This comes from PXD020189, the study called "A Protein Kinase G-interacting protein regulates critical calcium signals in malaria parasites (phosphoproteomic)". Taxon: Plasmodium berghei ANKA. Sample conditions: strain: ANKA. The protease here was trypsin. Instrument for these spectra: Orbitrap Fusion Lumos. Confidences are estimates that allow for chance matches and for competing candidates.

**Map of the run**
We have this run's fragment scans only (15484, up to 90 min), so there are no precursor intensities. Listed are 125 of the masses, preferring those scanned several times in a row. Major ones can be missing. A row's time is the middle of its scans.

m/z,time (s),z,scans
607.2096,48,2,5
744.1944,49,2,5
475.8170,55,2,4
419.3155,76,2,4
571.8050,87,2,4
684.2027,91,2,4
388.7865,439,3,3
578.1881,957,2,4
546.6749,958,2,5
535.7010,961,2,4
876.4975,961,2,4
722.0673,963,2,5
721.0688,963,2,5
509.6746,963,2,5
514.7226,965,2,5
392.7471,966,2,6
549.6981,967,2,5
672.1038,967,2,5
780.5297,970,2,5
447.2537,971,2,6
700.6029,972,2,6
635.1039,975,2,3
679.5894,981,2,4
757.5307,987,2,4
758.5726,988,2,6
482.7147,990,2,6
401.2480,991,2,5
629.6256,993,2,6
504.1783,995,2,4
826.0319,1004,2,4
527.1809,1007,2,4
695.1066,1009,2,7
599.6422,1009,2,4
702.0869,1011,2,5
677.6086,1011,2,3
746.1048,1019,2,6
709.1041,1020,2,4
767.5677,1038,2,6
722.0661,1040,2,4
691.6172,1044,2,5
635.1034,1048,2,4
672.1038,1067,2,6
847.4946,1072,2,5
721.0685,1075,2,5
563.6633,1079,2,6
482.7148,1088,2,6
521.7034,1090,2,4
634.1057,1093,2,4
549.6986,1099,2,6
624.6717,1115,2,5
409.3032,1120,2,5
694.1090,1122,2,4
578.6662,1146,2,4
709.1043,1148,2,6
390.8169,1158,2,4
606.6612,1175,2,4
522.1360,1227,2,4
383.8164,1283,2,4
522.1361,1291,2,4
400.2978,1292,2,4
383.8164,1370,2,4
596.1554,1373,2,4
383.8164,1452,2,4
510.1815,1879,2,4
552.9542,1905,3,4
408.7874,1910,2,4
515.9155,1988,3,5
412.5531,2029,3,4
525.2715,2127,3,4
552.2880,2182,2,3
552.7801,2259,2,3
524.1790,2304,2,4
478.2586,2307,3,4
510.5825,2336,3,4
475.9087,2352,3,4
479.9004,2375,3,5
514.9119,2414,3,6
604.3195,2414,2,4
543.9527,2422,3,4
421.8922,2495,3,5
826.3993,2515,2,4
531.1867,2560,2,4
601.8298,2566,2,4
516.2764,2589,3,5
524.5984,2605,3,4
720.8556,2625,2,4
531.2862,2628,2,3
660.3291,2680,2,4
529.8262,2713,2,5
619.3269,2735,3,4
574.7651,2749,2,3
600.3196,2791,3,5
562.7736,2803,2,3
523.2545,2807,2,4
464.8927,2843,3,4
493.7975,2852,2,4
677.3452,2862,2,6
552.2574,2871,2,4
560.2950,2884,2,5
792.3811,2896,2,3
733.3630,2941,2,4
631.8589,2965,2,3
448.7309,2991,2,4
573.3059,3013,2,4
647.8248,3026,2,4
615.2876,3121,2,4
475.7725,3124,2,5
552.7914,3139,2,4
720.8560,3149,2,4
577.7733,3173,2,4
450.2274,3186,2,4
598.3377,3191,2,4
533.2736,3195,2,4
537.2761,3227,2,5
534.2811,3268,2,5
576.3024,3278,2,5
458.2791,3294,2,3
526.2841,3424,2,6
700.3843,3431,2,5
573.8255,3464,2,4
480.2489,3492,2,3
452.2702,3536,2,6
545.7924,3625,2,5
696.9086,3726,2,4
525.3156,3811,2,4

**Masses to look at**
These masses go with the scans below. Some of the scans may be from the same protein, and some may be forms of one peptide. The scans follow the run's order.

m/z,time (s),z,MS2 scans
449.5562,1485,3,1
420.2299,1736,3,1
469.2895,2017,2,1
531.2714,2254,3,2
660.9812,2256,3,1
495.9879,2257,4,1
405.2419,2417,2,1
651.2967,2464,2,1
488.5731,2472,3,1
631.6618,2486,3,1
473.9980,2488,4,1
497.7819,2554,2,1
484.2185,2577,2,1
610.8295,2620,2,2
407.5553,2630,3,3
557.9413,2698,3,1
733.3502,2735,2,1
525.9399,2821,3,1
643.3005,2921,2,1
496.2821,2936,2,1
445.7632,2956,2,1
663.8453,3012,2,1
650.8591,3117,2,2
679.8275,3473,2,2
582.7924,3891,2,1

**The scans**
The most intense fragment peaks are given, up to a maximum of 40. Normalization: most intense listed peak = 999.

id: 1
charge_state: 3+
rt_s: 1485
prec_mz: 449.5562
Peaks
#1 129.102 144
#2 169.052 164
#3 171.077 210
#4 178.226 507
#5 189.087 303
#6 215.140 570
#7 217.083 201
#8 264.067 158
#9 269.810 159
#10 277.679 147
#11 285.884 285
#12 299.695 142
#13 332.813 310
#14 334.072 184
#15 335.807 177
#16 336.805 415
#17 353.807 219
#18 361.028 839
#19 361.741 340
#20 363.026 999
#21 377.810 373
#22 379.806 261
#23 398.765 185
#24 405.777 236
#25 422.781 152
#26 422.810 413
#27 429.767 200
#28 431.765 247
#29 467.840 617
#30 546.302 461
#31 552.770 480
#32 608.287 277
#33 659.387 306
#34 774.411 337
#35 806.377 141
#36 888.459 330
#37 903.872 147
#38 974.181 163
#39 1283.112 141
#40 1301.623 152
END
Shortlist:
* LESENDINREK [0.99]
Source protein: Structural maintenance of chromosomes protein 1, putative (PBANKA_0917500, A0A509APU6)
Fragment assignments: y1-H2O = 129.102, a2 = 215.140, y4 = 546.302, y9++ = 552.770, y10-H2O++ = 608.287, y5 = 659.387, y6 = 774.411, y7 = 888.459

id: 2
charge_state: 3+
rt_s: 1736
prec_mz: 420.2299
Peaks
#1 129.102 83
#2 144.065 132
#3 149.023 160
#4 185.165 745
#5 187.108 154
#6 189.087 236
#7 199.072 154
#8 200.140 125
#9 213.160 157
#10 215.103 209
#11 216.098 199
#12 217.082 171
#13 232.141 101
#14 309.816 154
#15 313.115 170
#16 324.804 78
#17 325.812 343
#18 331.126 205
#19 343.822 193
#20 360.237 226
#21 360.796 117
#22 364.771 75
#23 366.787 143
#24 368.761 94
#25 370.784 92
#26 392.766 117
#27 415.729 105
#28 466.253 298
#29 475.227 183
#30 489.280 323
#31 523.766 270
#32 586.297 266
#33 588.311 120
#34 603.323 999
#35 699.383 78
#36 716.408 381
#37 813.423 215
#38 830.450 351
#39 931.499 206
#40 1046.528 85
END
Shortlist:
* IVDTNLNEGRK [0.99]
Source protein: Structural maintenance of chromosomes protein 1, putative (PBANKA_0917500, A0A509APU6)
Fragment assignments: y1-H2O = 129.102, a2 = 185.165, internal-VD-CO = 187.108, internal-DT-CO = 189.087, internal-DT-H2O = 199.072, b2 = 213.160, internal-VD = 215.103, internal-TN = 216.098, internal-DT = 217.082, internal-DTN-H2O = 313.115, internal-DTN = 331.126, y3 = 360.237, y7++ = 415.729, y8++ = 466.253, y4 = 489.280, y9++ = 523.766, y5-NH3 = 586.297, y5 = 603.323, y6-NH3 = 699.383, y6 = 716.408, y7-NH3 = 813.423, y7 = 830.450, y8 = 931.499, y9 = 1046.528

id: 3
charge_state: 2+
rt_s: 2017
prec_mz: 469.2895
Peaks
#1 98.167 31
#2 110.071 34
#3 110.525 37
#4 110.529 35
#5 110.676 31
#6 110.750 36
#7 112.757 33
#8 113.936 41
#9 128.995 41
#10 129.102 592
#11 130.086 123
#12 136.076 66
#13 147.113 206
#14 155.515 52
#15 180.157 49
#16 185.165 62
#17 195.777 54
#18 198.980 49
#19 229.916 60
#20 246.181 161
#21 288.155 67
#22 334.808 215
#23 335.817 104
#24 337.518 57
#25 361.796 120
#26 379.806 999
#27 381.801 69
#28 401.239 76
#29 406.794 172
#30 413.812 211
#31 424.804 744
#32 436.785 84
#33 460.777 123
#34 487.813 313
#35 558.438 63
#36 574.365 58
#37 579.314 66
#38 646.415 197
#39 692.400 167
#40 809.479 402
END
Shortlist:
* KYSSIIVK [0.99]
Source protein: Structural maintenance of chromosomes protein 1, putative (PBANKA_0917500, A0A509APU6)
Fragment assignments: y1-H2O = 129.102, y1-NH3 = 130.086, Y immonium = 136.076, y1 = 147.113, y2 = 246.181, internal-SSI = 288.155, internal-SSII = 401.239, prec-NH3++ = 460.777, b5 = 579.314, y6 = 646.415, b6 = 692.400, y7 = 809.479

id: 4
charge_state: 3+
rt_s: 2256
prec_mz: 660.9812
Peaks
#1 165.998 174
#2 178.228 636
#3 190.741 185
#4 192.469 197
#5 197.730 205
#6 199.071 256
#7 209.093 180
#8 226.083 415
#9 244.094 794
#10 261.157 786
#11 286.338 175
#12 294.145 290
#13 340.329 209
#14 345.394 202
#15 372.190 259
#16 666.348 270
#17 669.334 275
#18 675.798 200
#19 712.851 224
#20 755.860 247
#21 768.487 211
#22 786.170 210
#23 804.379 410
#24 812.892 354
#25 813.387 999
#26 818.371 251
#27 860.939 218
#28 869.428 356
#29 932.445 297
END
Shortlist:
* ENINSSFEKHEYIENK [0.90]
Source protein: Structural maintenance of chromosomes protein 1, putative (PBANKA_0917500, A0A509APU6)
Fragment assignments: b2-H2O = 226.083, b2 = 244.094, y2 = 261.157, y3-H2O = 372.190, y5 = 666.348, y12++ = 755.860, y13-NH3++ = 804.379, y13++ = 812.892, y14++ = 869.428, y7 = 932.445

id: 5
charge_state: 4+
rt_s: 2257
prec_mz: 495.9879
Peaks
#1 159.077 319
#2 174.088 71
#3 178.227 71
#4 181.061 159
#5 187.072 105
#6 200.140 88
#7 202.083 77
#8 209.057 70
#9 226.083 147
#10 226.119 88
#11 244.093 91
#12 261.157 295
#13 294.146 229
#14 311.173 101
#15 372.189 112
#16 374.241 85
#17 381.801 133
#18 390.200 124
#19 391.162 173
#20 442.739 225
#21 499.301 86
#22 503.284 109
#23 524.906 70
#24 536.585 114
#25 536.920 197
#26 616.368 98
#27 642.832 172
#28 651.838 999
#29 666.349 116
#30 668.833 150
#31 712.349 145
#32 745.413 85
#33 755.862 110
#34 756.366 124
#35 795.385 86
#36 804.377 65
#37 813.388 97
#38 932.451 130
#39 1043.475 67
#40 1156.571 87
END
The same neutral mass as scan 4, at another charge and at about the same time. The peaks in common include scan 4's b2, y2, y5, y7 and y12++.
Shortlist:
* ENINSSFEKHEYIENK [0.99]
Source protein: Structural maintenance of chromosomes protein 1, putative (PBANKA_0917500, A0A509APU6)
Fragment assignments: b2-H2O = 226.083, b2 = 244.093, y2 = 261.157, y3-H2O = 372.189, y3 = 390.200, y4 = 503.284, y5 = 666.349, y10++ = 668.833, y11++ = 712.349, y12++ = 755.862, y12++ M+1 = 756.366, y6 = 795.385, y13-NH3++ = 804.377, y7 = 932.451

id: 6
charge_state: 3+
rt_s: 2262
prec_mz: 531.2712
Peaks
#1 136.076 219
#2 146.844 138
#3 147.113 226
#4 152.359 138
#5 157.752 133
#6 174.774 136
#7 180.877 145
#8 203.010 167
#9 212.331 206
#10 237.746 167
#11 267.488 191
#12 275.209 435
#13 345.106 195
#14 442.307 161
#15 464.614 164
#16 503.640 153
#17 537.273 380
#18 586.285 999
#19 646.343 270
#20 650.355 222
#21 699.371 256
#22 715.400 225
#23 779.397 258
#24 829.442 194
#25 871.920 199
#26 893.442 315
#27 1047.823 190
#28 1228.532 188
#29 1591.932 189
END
Shortlist:
* KLNDDINELM(+15.99)DKK [0.99]
Source protein: Structural maintenance of chromosomes protein 1, putative (PBANKA_0917500, A0A509APU6)
Fragment assignments: y1 = 147.113, y2 = 275.209, internal-NDD = 345.106, y4 = 537.273, b5 = 586.285, y5 = 650.355, b6 = 699.371, y6-CH4SO = 715.400, y6 = 779.397, y7-CH4SO = 829.442, y7 = 893.442

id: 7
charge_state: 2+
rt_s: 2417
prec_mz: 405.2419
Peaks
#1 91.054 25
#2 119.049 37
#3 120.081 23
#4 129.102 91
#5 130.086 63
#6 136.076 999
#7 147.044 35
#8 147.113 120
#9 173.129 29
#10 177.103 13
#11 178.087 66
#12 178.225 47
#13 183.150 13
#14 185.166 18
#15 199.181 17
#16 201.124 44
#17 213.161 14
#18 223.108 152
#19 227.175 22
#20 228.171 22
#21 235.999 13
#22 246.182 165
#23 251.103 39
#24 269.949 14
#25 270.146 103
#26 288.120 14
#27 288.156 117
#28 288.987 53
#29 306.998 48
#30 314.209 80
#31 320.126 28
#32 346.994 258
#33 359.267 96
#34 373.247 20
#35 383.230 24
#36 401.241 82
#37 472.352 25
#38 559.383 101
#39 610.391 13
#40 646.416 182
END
Compared with scan 3, the neutral mass is about 128.10 Da lighter. The peaks in common include that scan's y1, y2 and y6.
Shortlist:
* YSSIIVK [0.99]
Source protein: Structural maintenance of chromosomes protein 1, putative (PBANKA_0917500, A0A509APU6)
Fragment assignments: y1-H2O = 129.102, y1-NH3 = 130.086, Y immonium = 136.076, y1 = 147.113, internal-SI-CO = 173.129, internal-IV-CO = 185.166, internal-II-CO = 199.181, internal-SI = 201.124, internal-IV = 213.161, a2 = 223.108, internal-II = 227.175, y2-H2O = 228.171, y2 = 246.182, b2 = 251.103, internal-SSI-H2O = 270.146, internal-SSI = 288.156, internal-SII = 314.209, b3-H2O = 320.126, y3 = 359.267, internal-SSII = 401.241, y4 = 472.352, y5 = 559.383, y6 = 646.416

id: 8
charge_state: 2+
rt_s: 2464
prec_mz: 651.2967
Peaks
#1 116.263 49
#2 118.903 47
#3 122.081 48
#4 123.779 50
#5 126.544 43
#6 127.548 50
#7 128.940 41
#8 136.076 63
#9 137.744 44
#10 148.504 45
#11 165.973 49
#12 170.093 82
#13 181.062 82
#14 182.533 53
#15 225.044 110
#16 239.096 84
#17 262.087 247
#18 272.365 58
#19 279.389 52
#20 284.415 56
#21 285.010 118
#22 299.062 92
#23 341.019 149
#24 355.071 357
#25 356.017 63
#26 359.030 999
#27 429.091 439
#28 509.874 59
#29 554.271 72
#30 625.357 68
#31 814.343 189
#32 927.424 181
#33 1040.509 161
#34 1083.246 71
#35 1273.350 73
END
Shortlist:
* NM(+15.99)LIC(+57.02)TYENK [0.90]
Source protein: Structural maintenance of chromosomes protein 1, putative (PBANKA_0917500, A0A509APU6)
Fragment assignments: Y immonium = 136.076, b2 = 262.087, y6 = 814.343, y7 = 927.424, y8 = 1040.509

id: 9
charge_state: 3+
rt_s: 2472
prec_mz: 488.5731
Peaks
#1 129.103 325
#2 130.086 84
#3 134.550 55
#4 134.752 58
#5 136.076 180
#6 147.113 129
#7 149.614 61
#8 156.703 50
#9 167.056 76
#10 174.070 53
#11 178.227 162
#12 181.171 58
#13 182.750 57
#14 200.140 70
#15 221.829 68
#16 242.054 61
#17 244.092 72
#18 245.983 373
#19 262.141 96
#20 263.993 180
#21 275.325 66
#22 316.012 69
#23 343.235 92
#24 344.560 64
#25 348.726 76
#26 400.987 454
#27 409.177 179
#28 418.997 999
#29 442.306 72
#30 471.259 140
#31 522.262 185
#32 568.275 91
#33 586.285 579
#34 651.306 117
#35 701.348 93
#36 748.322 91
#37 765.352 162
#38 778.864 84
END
Compared with scan 6, this peptide measures about 128.09 Da lighter. Shared peaks include scan 6's b5 and y1. Shifted by that mass: that scan's y4 to 409.177 (y3 here), y5 to 522.262 (y4 here), y6 to 651.306 (y5 here), y7 to 765.352 (y6 here).
Shortlist:
* KLNDDINELM(+15.99)DK [0.99]
Source protein: Structural maintenance of chromosomes protein 1, putative (PBANKA_0917500, A0A509APU6)
Fragment assignments: y1-H2O = 129.103, y1-NH3 = 130.086, y1 = 147.113, y2 = 262.141, y3 = 409.177, b4 = 471.259, y4 = 522.262, b5-H2O = 568.275, b5 = 586.285, y5 = 651.306, y6-CH4SO = 701.348, y6-NH3 = 748.322, y6 = 765.352

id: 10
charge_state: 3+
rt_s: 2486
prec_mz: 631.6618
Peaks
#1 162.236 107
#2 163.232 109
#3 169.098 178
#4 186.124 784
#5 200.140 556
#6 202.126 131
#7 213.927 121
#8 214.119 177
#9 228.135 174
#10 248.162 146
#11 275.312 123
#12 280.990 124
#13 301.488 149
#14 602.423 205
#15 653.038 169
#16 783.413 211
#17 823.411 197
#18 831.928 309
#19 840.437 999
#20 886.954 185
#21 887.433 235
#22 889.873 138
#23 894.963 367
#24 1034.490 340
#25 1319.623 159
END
Shortlist:
* NVNNNAEKEYDKLLTK [0.90]
Source protein: Structural maintenance of chromosomes protein 1, putative (PBANKA_0917500, A0A509APU6)
Fragment assignments: a2 = 186.124, b2 = 214.119, y2 = 248.162, y5 = 602.423, y13++ = 783.413, b14++ = 823.411, y14-NH3++ = 831.928, y14++ = 840.437

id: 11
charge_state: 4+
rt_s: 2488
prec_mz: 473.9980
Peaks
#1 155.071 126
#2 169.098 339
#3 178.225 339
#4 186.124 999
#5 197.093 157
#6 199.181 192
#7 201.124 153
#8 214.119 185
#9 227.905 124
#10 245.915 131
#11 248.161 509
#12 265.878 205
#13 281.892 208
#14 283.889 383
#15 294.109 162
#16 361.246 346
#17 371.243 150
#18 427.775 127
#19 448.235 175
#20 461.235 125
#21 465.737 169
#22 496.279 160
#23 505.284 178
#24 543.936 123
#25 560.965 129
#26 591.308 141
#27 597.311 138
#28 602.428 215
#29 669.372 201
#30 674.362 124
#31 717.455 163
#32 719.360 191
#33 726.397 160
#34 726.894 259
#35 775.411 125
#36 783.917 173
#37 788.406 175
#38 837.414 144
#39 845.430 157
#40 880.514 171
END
Same neutral mass as scan 10, at another charge and at about the same time. The peaks in common include that scan's b2, y2 and y5.
Shortlist:
* NVNNNAEKEYDKLLTK [0.99]
Source protein: Structural maintenance of chromosomes protein 1, putative (PBANKA_0917500, A0A509APU6)
Fragment assignments: a2 = 186.124, b2-NH3 = 197.093, b2 = 214.119, y2 = 248.161, y3 = 361.246, y8-H2O++ = 496.279, y8++ = 505.284, y5 = 602.428, y11++ = 669.372, y6 = 717.455, y12++ = 726.397, y12++ M+1 = 726.894, y7 = 880.514

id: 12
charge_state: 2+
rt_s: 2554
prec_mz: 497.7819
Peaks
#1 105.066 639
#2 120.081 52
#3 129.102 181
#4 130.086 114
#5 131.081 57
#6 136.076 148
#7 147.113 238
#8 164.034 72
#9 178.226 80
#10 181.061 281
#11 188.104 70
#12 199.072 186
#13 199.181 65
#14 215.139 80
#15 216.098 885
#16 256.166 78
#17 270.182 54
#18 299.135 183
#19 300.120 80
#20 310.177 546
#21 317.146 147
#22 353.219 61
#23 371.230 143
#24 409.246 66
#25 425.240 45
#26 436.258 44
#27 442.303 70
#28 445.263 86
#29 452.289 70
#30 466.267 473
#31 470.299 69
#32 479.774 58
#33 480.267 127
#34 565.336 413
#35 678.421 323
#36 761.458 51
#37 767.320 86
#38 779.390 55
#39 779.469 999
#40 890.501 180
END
Shortlist:
* SQTLVGVYK [0.99]
Source protein: Structural maintenance of chromosomes protein 1, putative (PBANKA_0917500, A0A509APU6)
Fragment assignments: y1-H2O = 129.102, y1-NH3 = 130.086, Y immonium = 136.076, y1 = 147.113, a2 = 188.104, b2-NH3 = 199.072, internal-TL = 215.139, b2 = 216.098, internal-VGV = 256.166, internal-LVG = 270.182, b3-H2O = 299.135, b3-NH3 = 300.120, y2 = 310.177, b3 = 317.146, internal-TLVG = 371.230, y3 = 409.246, y8-H2O++ = 445.263, y4 = 466.267, y5 = 565.336, y6 = 678.421, y7-H2O = 761.458, y7 = 779.469, y8-NH3 = 890.501

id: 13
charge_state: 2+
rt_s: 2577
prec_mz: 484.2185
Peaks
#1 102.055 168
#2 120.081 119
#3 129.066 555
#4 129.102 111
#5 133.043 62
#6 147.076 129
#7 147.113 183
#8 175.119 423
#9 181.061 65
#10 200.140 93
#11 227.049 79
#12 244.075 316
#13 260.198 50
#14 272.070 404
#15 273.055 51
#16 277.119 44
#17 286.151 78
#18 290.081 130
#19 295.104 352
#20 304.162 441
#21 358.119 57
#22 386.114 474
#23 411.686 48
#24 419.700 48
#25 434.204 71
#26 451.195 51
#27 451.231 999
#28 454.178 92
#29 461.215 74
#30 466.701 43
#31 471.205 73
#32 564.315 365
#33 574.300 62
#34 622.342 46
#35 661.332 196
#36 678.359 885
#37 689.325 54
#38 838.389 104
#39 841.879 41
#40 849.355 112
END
Shortlist:
* EC(+57.02)NLFER [0.98]
Source protein: Structural maintenance of chromosomes protein 1, putative (PBANKA_0917500, A0A509APU6)
Fragment assignments: a1 = 102.055, F immonium = 120.081, C(cam) immonium = 133.043, y1 = 175.119, b2-H2O = 272.070, internal-FE = 277.119, y2-H2O = 286.151, b2 = 290.081, y2 = 304.162, b3-H2O = 386.114, y6++ = 419.700, y3-NH3 = 434.204, y3 = 451.231, y4 = 564.315, y5-NH3 = 661.332, y5 = 678.359, y6 = 838.389

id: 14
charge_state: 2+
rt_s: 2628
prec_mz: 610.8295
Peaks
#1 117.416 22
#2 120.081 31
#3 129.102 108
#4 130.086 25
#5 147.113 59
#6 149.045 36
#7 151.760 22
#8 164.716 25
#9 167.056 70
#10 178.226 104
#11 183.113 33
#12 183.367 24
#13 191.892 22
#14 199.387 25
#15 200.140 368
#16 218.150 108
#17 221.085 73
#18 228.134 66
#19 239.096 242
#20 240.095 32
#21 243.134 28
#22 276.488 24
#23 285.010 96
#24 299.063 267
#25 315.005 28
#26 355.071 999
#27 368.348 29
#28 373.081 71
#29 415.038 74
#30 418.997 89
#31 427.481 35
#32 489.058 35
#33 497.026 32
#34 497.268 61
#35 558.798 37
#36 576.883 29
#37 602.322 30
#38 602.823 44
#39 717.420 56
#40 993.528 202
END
Shortlist:
* NIFEKEIEAK [0.90]
Source protein: Structural maintenance of chromosomes protein 1, putative (PBANKA_0917500, A0A509APU6)
Fragment assignments: F immonium = 120.081, y1-H2O = 129.102, y1-NH3 = 130.086, y1 = 147.113, a2 = 200.140, y2 = 218.150, b2 = 228.134, y8++ = 497.268, prec-NH3++ = 602.322, prec-NH3++ M+1 = 602.823, y6 = 717.420, y8 = 993.528

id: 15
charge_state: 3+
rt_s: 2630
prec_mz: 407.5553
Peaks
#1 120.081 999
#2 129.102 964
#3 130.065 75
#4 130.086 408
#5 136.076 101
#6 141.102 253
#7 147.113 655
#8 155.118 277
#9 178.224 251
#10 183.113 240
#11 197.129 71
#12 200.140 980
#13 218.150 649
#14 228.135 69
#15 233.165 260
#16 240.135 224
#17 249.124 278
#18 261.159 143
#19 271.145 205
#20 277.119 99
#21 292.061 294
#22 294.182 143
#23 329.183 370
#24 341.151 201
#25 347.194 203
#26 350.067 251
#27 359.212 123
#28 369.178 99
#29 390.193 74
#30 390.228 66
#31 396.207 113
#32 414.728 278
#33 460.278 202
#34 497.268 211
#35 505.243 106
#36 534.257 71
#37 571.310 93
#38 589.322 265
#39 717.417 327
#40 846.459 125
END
Same neutral mass as scan 14, in a different charge state and at about the same time. Shared peaks include that scan's b2, y1, y2, y6 and y8++.
Shortlist:
* NIFEKEIEAK [0.99]
Source protein: Structural maintenance of chromosomes protein 1, putative (PBANKA_0917500, A0A509APU6)
Fragment assignments: F immonium = 120.081, y1-H2O = 129.102, y1-NH3 = 130.086, y1 = 147.113, a2 = 200.140, y2 = 218.150, b2 = 228.135, internal-IF-CO = 233.165, internal-FE-CO = 249.124, internal-IF = 261.159, internal-FE = 277.119, y3-H2O = 329.183, y3 = 347.194, y6++ = 359.212, y7-H2O++ = 414.728, y4 = 460.278, y8++ = 497.268, internal-FEKE = 534.257, y5-H2O = 571.310, y5 = 589.322, y6 = 717.417, y7 = 846.459

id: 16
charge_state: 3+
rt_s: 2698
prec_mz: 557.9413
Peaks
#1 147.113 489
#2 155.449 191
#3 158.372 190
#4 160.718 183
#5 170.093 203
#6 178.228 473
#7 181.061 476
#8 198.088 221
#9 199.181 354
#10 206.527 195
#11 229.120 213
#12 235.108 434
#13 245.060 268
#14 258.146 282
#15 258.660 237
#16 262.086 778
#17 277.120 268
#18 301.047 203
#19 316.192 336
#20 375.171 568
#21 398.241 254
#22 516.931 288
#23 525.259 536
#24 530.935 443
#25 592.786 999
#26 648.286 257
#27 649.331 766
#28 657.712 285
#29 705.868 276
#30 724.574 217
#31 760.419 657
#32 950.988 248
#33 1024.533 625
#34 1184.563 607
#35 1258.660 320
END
Shortlist:
* NM(+15.99)LIC(+57.02)TYENKIEK [0.99]
Source protein: Structural maintenance of chromosomes protein 1, putative (PBANKA_0917500, A0A509APU6)
Fragment assignments: y1 = 147.113, b2-CH4SO = 198.088, b2-NH3 = 245.060, y2-H2O = 258.146, b2 = 262.086, y5++ = 316.192, b3 = 375.171, y9++ = 592.786, b5 = 648.286, y10++ = 649.331, y11++ = 705.868, y6 = 760.419, y8 = 1024.533, y9 = 1184.563

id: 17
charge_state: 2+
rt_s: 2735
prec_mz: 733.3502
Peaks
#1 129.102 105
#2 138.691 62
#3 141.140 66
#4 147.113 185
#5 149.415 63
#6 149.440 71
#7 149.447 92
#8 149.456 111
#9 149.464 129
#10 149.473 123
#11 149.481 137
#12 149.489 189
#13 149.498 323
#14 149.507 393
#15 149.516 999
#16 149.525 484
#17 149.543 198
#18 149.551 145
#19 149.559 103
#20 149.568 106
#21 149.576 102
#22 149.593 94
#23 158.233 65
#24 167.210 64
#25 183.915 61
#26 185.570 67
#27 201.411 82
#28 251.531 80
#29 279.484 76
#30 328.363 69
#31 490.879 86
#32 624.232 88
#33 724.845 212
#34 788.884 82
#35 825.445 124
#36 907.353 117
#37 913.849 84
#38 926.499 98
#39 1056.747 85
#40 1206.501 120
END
Shortlist:
* (-17.03)-QNENATHELEGLK [0.80]
Source protein: Structural maintenance of chromosomes protein 1, putative (PBANKA_0917500, A0A509APU6), if the peptide is right
Fragment assignments: y1-H2O = 129.102, y1 = 147.113, y7 = 825.445, b8 = 907.353, y8 = 926.499, b11 = 1206.501

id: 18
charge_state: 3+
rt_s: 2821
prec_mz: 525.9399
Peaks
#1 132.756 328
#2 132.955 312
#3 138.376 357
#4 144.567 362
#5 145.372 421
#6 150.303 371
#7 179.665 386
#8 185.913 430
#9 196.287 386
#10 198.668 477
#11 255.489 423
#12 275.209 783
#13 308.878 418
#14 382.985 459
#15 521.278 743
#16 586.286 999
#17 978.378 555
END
Compared with scan 6, this peptide measures about 15.99 Da lighter. The peaks in common include scan 6's b5 and y2. Moved by the same mass: scan 6's y4 to 521.278.
Shortlist:
* KLNDDINELMDKK [0.90]
Source protein: Structural maintenance of chromosomes protein 1, putative (PBANKA_0917500, A0A509APU6)
Fragment assignments: y2 = 275.209, y4 = 521.278, b5 = 586.286

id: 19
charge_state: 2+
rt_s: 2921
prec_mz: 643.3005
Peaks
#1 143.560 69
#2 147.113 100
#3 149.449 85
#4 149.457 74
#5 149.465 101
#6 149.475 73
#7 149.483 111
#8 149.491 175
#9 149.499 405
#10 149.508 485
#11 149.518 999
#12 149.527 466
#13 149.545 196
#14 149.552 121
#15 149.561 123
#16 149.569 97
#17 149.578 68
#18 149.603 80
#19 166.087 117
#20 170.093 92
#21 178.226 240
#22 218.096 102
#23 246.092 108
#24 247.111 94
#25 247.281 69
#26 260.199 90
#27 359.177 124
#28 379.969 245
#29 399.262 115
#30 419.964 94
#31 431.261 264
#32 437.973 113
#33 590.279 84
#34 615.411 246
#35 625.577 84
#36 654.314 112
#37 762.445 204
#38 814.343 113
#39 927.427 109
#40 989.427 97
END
Against scan 8, this peptide measures about 15.99 Da lighter. Recurring here: scan 8's y6 and y7. Shifted by that mass: scan 8's b2 to 246.092.
Shortlist:
* NMLIC(+57.02)TYENK [0.90]
Source protein: Structural maintenance of chromosomes protein 1, putative (PBANKA_0917500, A0A509APU6)
Fragment assignments: y1 = 147.113, a2 = 218.096, b2 = 246.092, b3 = 359.177, y5 = 654.314, y6 = 814.343, y7 = 927.427

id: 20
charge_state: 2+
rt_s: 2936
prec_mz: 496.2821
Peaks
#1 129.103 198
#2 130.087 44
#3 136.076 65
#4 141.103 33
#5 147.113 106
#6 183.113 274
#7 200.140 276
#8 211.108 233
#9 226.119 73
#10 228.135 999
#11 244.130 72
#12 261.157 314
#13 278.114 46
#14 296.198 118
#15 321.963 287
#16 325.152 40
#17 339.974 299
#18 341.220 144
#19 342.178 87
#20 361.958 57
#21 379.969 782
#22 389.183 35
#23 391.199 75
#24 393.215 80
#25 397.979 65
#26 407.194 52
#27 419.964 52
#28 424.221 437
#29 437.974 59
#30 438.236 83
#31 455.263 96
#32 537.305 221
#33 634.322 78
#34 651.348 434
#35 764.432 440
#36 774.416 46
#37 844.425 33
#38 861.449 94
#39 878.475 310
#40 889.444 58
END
Shortlist:
* LNINIYNK [0.99]
Source protein: Structural maintenance of chromosomes protein 1, putative (PBANKA_0917500, A0A509APU6)
Fragment assignments: y1-H2O = 129.103, y1-NH3 = 130.087, Y immonium = 136.076, y1 = 147.113, a2 = 200.140, b2-NH3 = 211.108, b2 = 228.135, y2-NH3 = 244.130, y2 = 261.157, internal-YN = 278.114, b3 = 341.220, internal-NIN = 342.178, internal-NIY = 391.199, y3-NH3 = 407.194, y3 = 424.221, b4-NH3 = 438.236, b4 = 455.263, y4 = 537.305, y5-NH3 = 634.322, y5 = 651.348, y6 = 764.432, y7-NH3 = 861.449, y7 = 878.475

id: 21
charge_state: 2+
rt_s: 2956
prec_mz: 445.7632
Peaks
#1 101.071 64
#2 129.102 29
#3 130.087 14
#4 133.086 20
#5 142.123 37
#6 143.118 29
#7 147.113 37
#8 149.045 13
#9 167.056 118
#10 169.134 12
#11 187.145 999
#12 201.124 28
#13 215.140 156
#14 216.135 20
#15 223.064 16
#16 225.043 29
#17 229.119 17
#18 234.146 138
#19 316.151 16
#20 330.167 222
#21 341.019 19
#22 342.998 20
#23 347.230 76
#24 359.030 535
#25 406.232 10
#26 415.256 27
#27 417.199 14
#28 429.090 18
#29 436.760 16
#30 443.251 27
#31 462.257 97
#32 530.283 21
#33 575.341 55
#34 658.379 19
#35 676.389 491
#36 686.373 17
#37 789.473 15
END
Shortlist:
* TITLDISK [0.99]
Source protein: Structural maintenance of chromosomes protein 1, putative (PBANKA_0917500, A0A509APU6)
Fragment assignments: y1-H2O = 129.102, y1-NH3 = 130.087, y1 = 147.113, a2 = 187.145, internal-IS = 201.124, b2 = 215.140, y2-H2O = 216.135, internal-LD = 229.119, y2 = 234.146, internal-DIS = 316.151, internal-TLD = 330.167, y3 = 347.230, prec-H2O++ = 436.760, internal-ITLD = 443.251, y4 = 462.257, y5 = 575.341, y6-H2O = 658.379, y6 = 676.389, y7 = 789.473

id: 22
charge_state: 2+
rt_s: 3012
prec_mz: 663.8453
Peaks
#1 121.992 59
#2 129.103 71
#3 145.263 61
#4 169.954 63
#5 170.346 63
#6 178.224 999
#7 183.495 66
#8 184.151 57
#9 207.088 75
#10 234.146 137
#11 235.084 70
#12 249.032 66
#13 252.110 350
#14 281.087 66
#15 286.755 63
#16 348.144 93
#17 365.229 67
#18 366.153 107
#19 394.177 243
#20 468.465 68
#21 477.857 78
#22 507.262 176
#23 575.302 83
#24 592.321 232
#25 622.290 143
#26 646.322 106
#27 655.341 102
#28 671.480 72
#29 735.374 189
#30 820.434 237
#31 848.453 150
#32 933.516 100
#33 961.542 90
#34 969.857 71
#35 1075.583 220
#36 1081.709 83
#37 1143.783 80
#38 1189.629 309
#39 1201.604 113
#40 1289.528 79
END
Shortlist:
* HNNLIIDIC(+57.02)SK [0.99]
Source protein: Structural maintenance of chromosomes protein 1, putative (PBANKA_0917500, A0A509APU6)
Fragment assignments: y1-H2O = 129.103, y2 = 234.146, b2-NH3 = 235.084, b2 = 252.110, b3-H2O = 348.144, b3 = 366.153, y3 = 394.177, y4 = 507.262, b5 = 592.321, y5 = 622.290, prec-NH3++ = 655.341, y6 = 735.374, b7 = 820.434, y7 = 848.453, b8 = 933.516, y8 = 961.542, y9 = 1075.583, y10 = 1189.629

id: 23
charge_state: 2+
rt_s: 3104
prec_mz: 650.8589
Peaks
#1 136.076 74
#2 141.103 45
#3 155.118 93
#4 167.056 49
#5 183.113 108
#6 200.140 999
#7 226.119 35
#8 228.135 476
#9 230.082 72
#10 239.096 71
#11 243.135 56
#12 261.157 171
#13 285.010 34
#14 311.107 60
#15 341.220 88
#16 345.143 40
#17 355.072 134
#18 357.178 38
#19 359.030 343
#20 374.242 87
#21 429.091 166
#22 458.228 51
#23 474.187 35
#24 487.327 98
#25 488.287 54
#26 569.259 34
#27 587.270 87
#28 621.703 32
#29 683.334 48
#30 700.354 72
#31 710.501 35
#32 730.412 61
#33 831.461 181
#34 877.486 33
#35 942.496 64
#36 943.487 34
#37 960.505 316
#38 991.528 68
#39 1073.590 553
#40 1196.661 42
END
Shortlist:
* NIIETNELINK [0.99]
Source protein: Structural maintenance of chromosomes protein 1, putative (PBANKA_0917500, A0A509APU6)
Fragment assignments: a2 = 200.140, b2 = 228.135, internal-IE = 243.135, y2 = 261.157, b3 = 341.220, internal-ETN = 345.143, internal-NEL = 357.178, y3 = 374.242, internal-IETN = 458.228, internal-ETNE = 474.187, y4 = 487.327, y6 = 730.412, y7 = 831.461, y8-H2O = 942.496, y8-NH3 = 943.487, y8 = 960.505, y9 = 1073.590

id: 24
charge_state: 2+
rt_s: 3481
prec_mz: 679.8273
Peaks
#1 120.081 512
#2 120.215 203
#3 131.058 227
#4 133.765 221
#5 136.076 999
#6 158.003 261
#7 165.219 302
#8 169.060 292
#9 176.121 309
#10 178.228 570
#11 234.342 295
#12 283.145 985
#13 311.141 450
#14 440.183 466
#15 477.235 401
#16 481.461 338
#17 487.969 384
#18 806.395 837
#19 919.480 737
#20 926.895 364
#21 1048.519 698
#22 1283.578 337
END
Shortlist:
* YFEISELSGGEK [0.90]
Source protein: Structural maintenance of chromosomes protein 1, putative (PBANKA_0917500, A0A509APU6)
Fragment assignments: F immonium = 120.081, Y immonium = 136.076, a2 = 283.145, b2 = 311.141, b3 = 440.183, y5 = 477.235, y8 = 806.395, y9 = 919.480, y10 = 1048.519

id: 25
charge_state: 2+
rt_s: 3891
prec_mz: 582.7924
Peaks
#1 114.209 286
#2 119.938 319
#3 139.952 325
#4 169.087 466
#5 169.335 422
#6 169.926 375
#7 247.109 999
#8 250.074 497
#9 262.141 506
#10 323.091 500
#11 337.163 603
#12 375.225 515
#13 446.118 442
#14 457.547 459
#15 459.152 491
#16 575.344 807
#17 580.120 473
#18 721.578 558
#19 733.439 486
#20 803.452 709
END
Shortlist:
* (-17.03)-QYSDLSIIDK [0.90]
Source protein: Structural maintenance of chromosomes protein 1, putative (PBANKA_0917500, A0A509APU6)
Fragment assignments: a2 = 247.109, y2 = 262.141, y3 = 375.225, b4-H2O = 459.152, y5 = 575.344, y7 = 803.452

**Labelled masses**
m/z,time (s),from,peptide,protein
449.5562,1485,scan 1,LESENDINREK,"Structural maintenance of chromosomes protein 1, putative (A0A509APU6)"
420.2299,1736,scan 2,IVDTNLNEGRK,"Structural maintenance of chromosomes protein 1, putative (A0A509APU6)"
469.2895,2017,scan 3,KYSSIIVK,"Structural maintenance of chromosomes protein 1, putative (A0A509APU6)"
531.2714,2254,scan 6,KLNDDINELM(+15.99)DKK,"Structural maintenance of chromosomes protein 1, putative (A0A509APU6)"
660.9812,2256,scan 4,ENINSSFEKHEYIENK,"Structural maintenance of chromosomes protein 1, putative (A0A509APU6)"
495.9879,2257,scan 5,ENINSSFEKHEYIENK,"Structural maintenance of chromosomes protein 1, putative (A0A509APU6)"
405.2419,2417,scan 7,YSSIIVK,"Structural maintenance of chromosomes protein 1, putative (A0A509APU6)"
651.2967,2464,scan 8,NM(+15.99)LIC(+57.02)TYENK,"Structural maintenance of chromosomes protein 1, putative (A0A509APU6)"
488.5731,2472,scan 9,KLNDDINELM(+15.99)DK,"Structural maintenance of chromosomes protein 1, putative (A0A509APU6)"
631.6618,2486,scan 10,NVNNNAEKEYDKLLTK,"Structural maintenance of chromosomes protein 1, putative (A0A509APU6)"
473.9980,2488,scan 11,NVNNNAEKEYDKLLTK,"Structural maintenance of chromosomes protein 1, putative (A0A509APU6)"
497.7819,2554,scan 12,SQTLVGVYK,"Structural maintenance of chromosomes protein 1, putative (A0A509APU6)"
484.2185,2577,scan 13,EC(+57.02)NLFER,"Structural maintenance of chromosomes protein 1, putative (A0A509APU6)"
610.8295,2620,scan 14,NIFEKEIEAK,"Structural maintenance of chromosomes protein 1, putative (A0A509APU6)"
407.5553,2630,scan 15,NIFEKEIEAK,"Structural maintenance of chromosomes protein 1, putative (A0A509APU6)"
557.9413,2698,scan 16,NM(+15.99)LIC(+57.02)TYENKIEK,"Structural maintenance of chromosomes protein 1, putative (A0A509APU6)"
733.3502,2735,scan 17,(-17.03)-QNENATHELEGLK (uncertain),"Structural maintenance of chromosomes protein 1, putative (A0A509APU6), if the peptide is right"
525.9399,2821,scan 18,KLNDDINELMDKK,"Structural maintenance of chromosomes protein 1, putative (A0A509APU6)"
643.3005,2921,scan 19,NMLIC(+57.02)TYENK,"Structural maintenance of chromosomes protein 1, putative (A0A509APU6)"
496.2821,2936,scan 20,LNINIYNK,"Structural maintenance of chromosomes protein 1, putative (A0A509APU6)"
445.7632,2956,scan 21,TITLDISK,"Structural maintenance of chromosomes protein 1, putative (A0A509APU6)"
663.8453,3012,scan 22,HNNLIIDIC(+57.02)SK,"Structural maintenance of chromosomes protein 1, putative (A0A509APU6)"
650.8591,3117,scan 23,NIIETNELINK,"Structural maintenance of chromosomes protein 1, putative (A0A509APU6)"
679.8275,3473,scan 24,YFEISELSGGEK,"Structural maintenance of chromosomes protein 1, putative (A0A509APU6)"
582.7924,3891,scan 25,(-17.03)-QYSDLSIIDK,"Structural maintenance of chromosomes protein 1, putative (A0A509APU6)"

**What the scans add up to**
- Scans 1, 2, 3, 4, 5, 6, 7, 8, 9, 10, 11, 12, 13, 14, 15, 16, 18, 19, 20, 21, 22, 23, 24 and 25: 19 peptides of Structural maintenance of chromosomes protein 1, putative (PBANKA_0917500, A0A509APU6). These scans cover residues 915-924, 993-1003, 1015-1022, 1040-1050, 1061-1068, 1070-1092, 1166-1178, 1246-1261, 1380-1390, 1408-1423, 1426-1443, 1518-1529, 1590-1598 and 1607-1614 of its 1620 residues. Scan 17 may belong here too.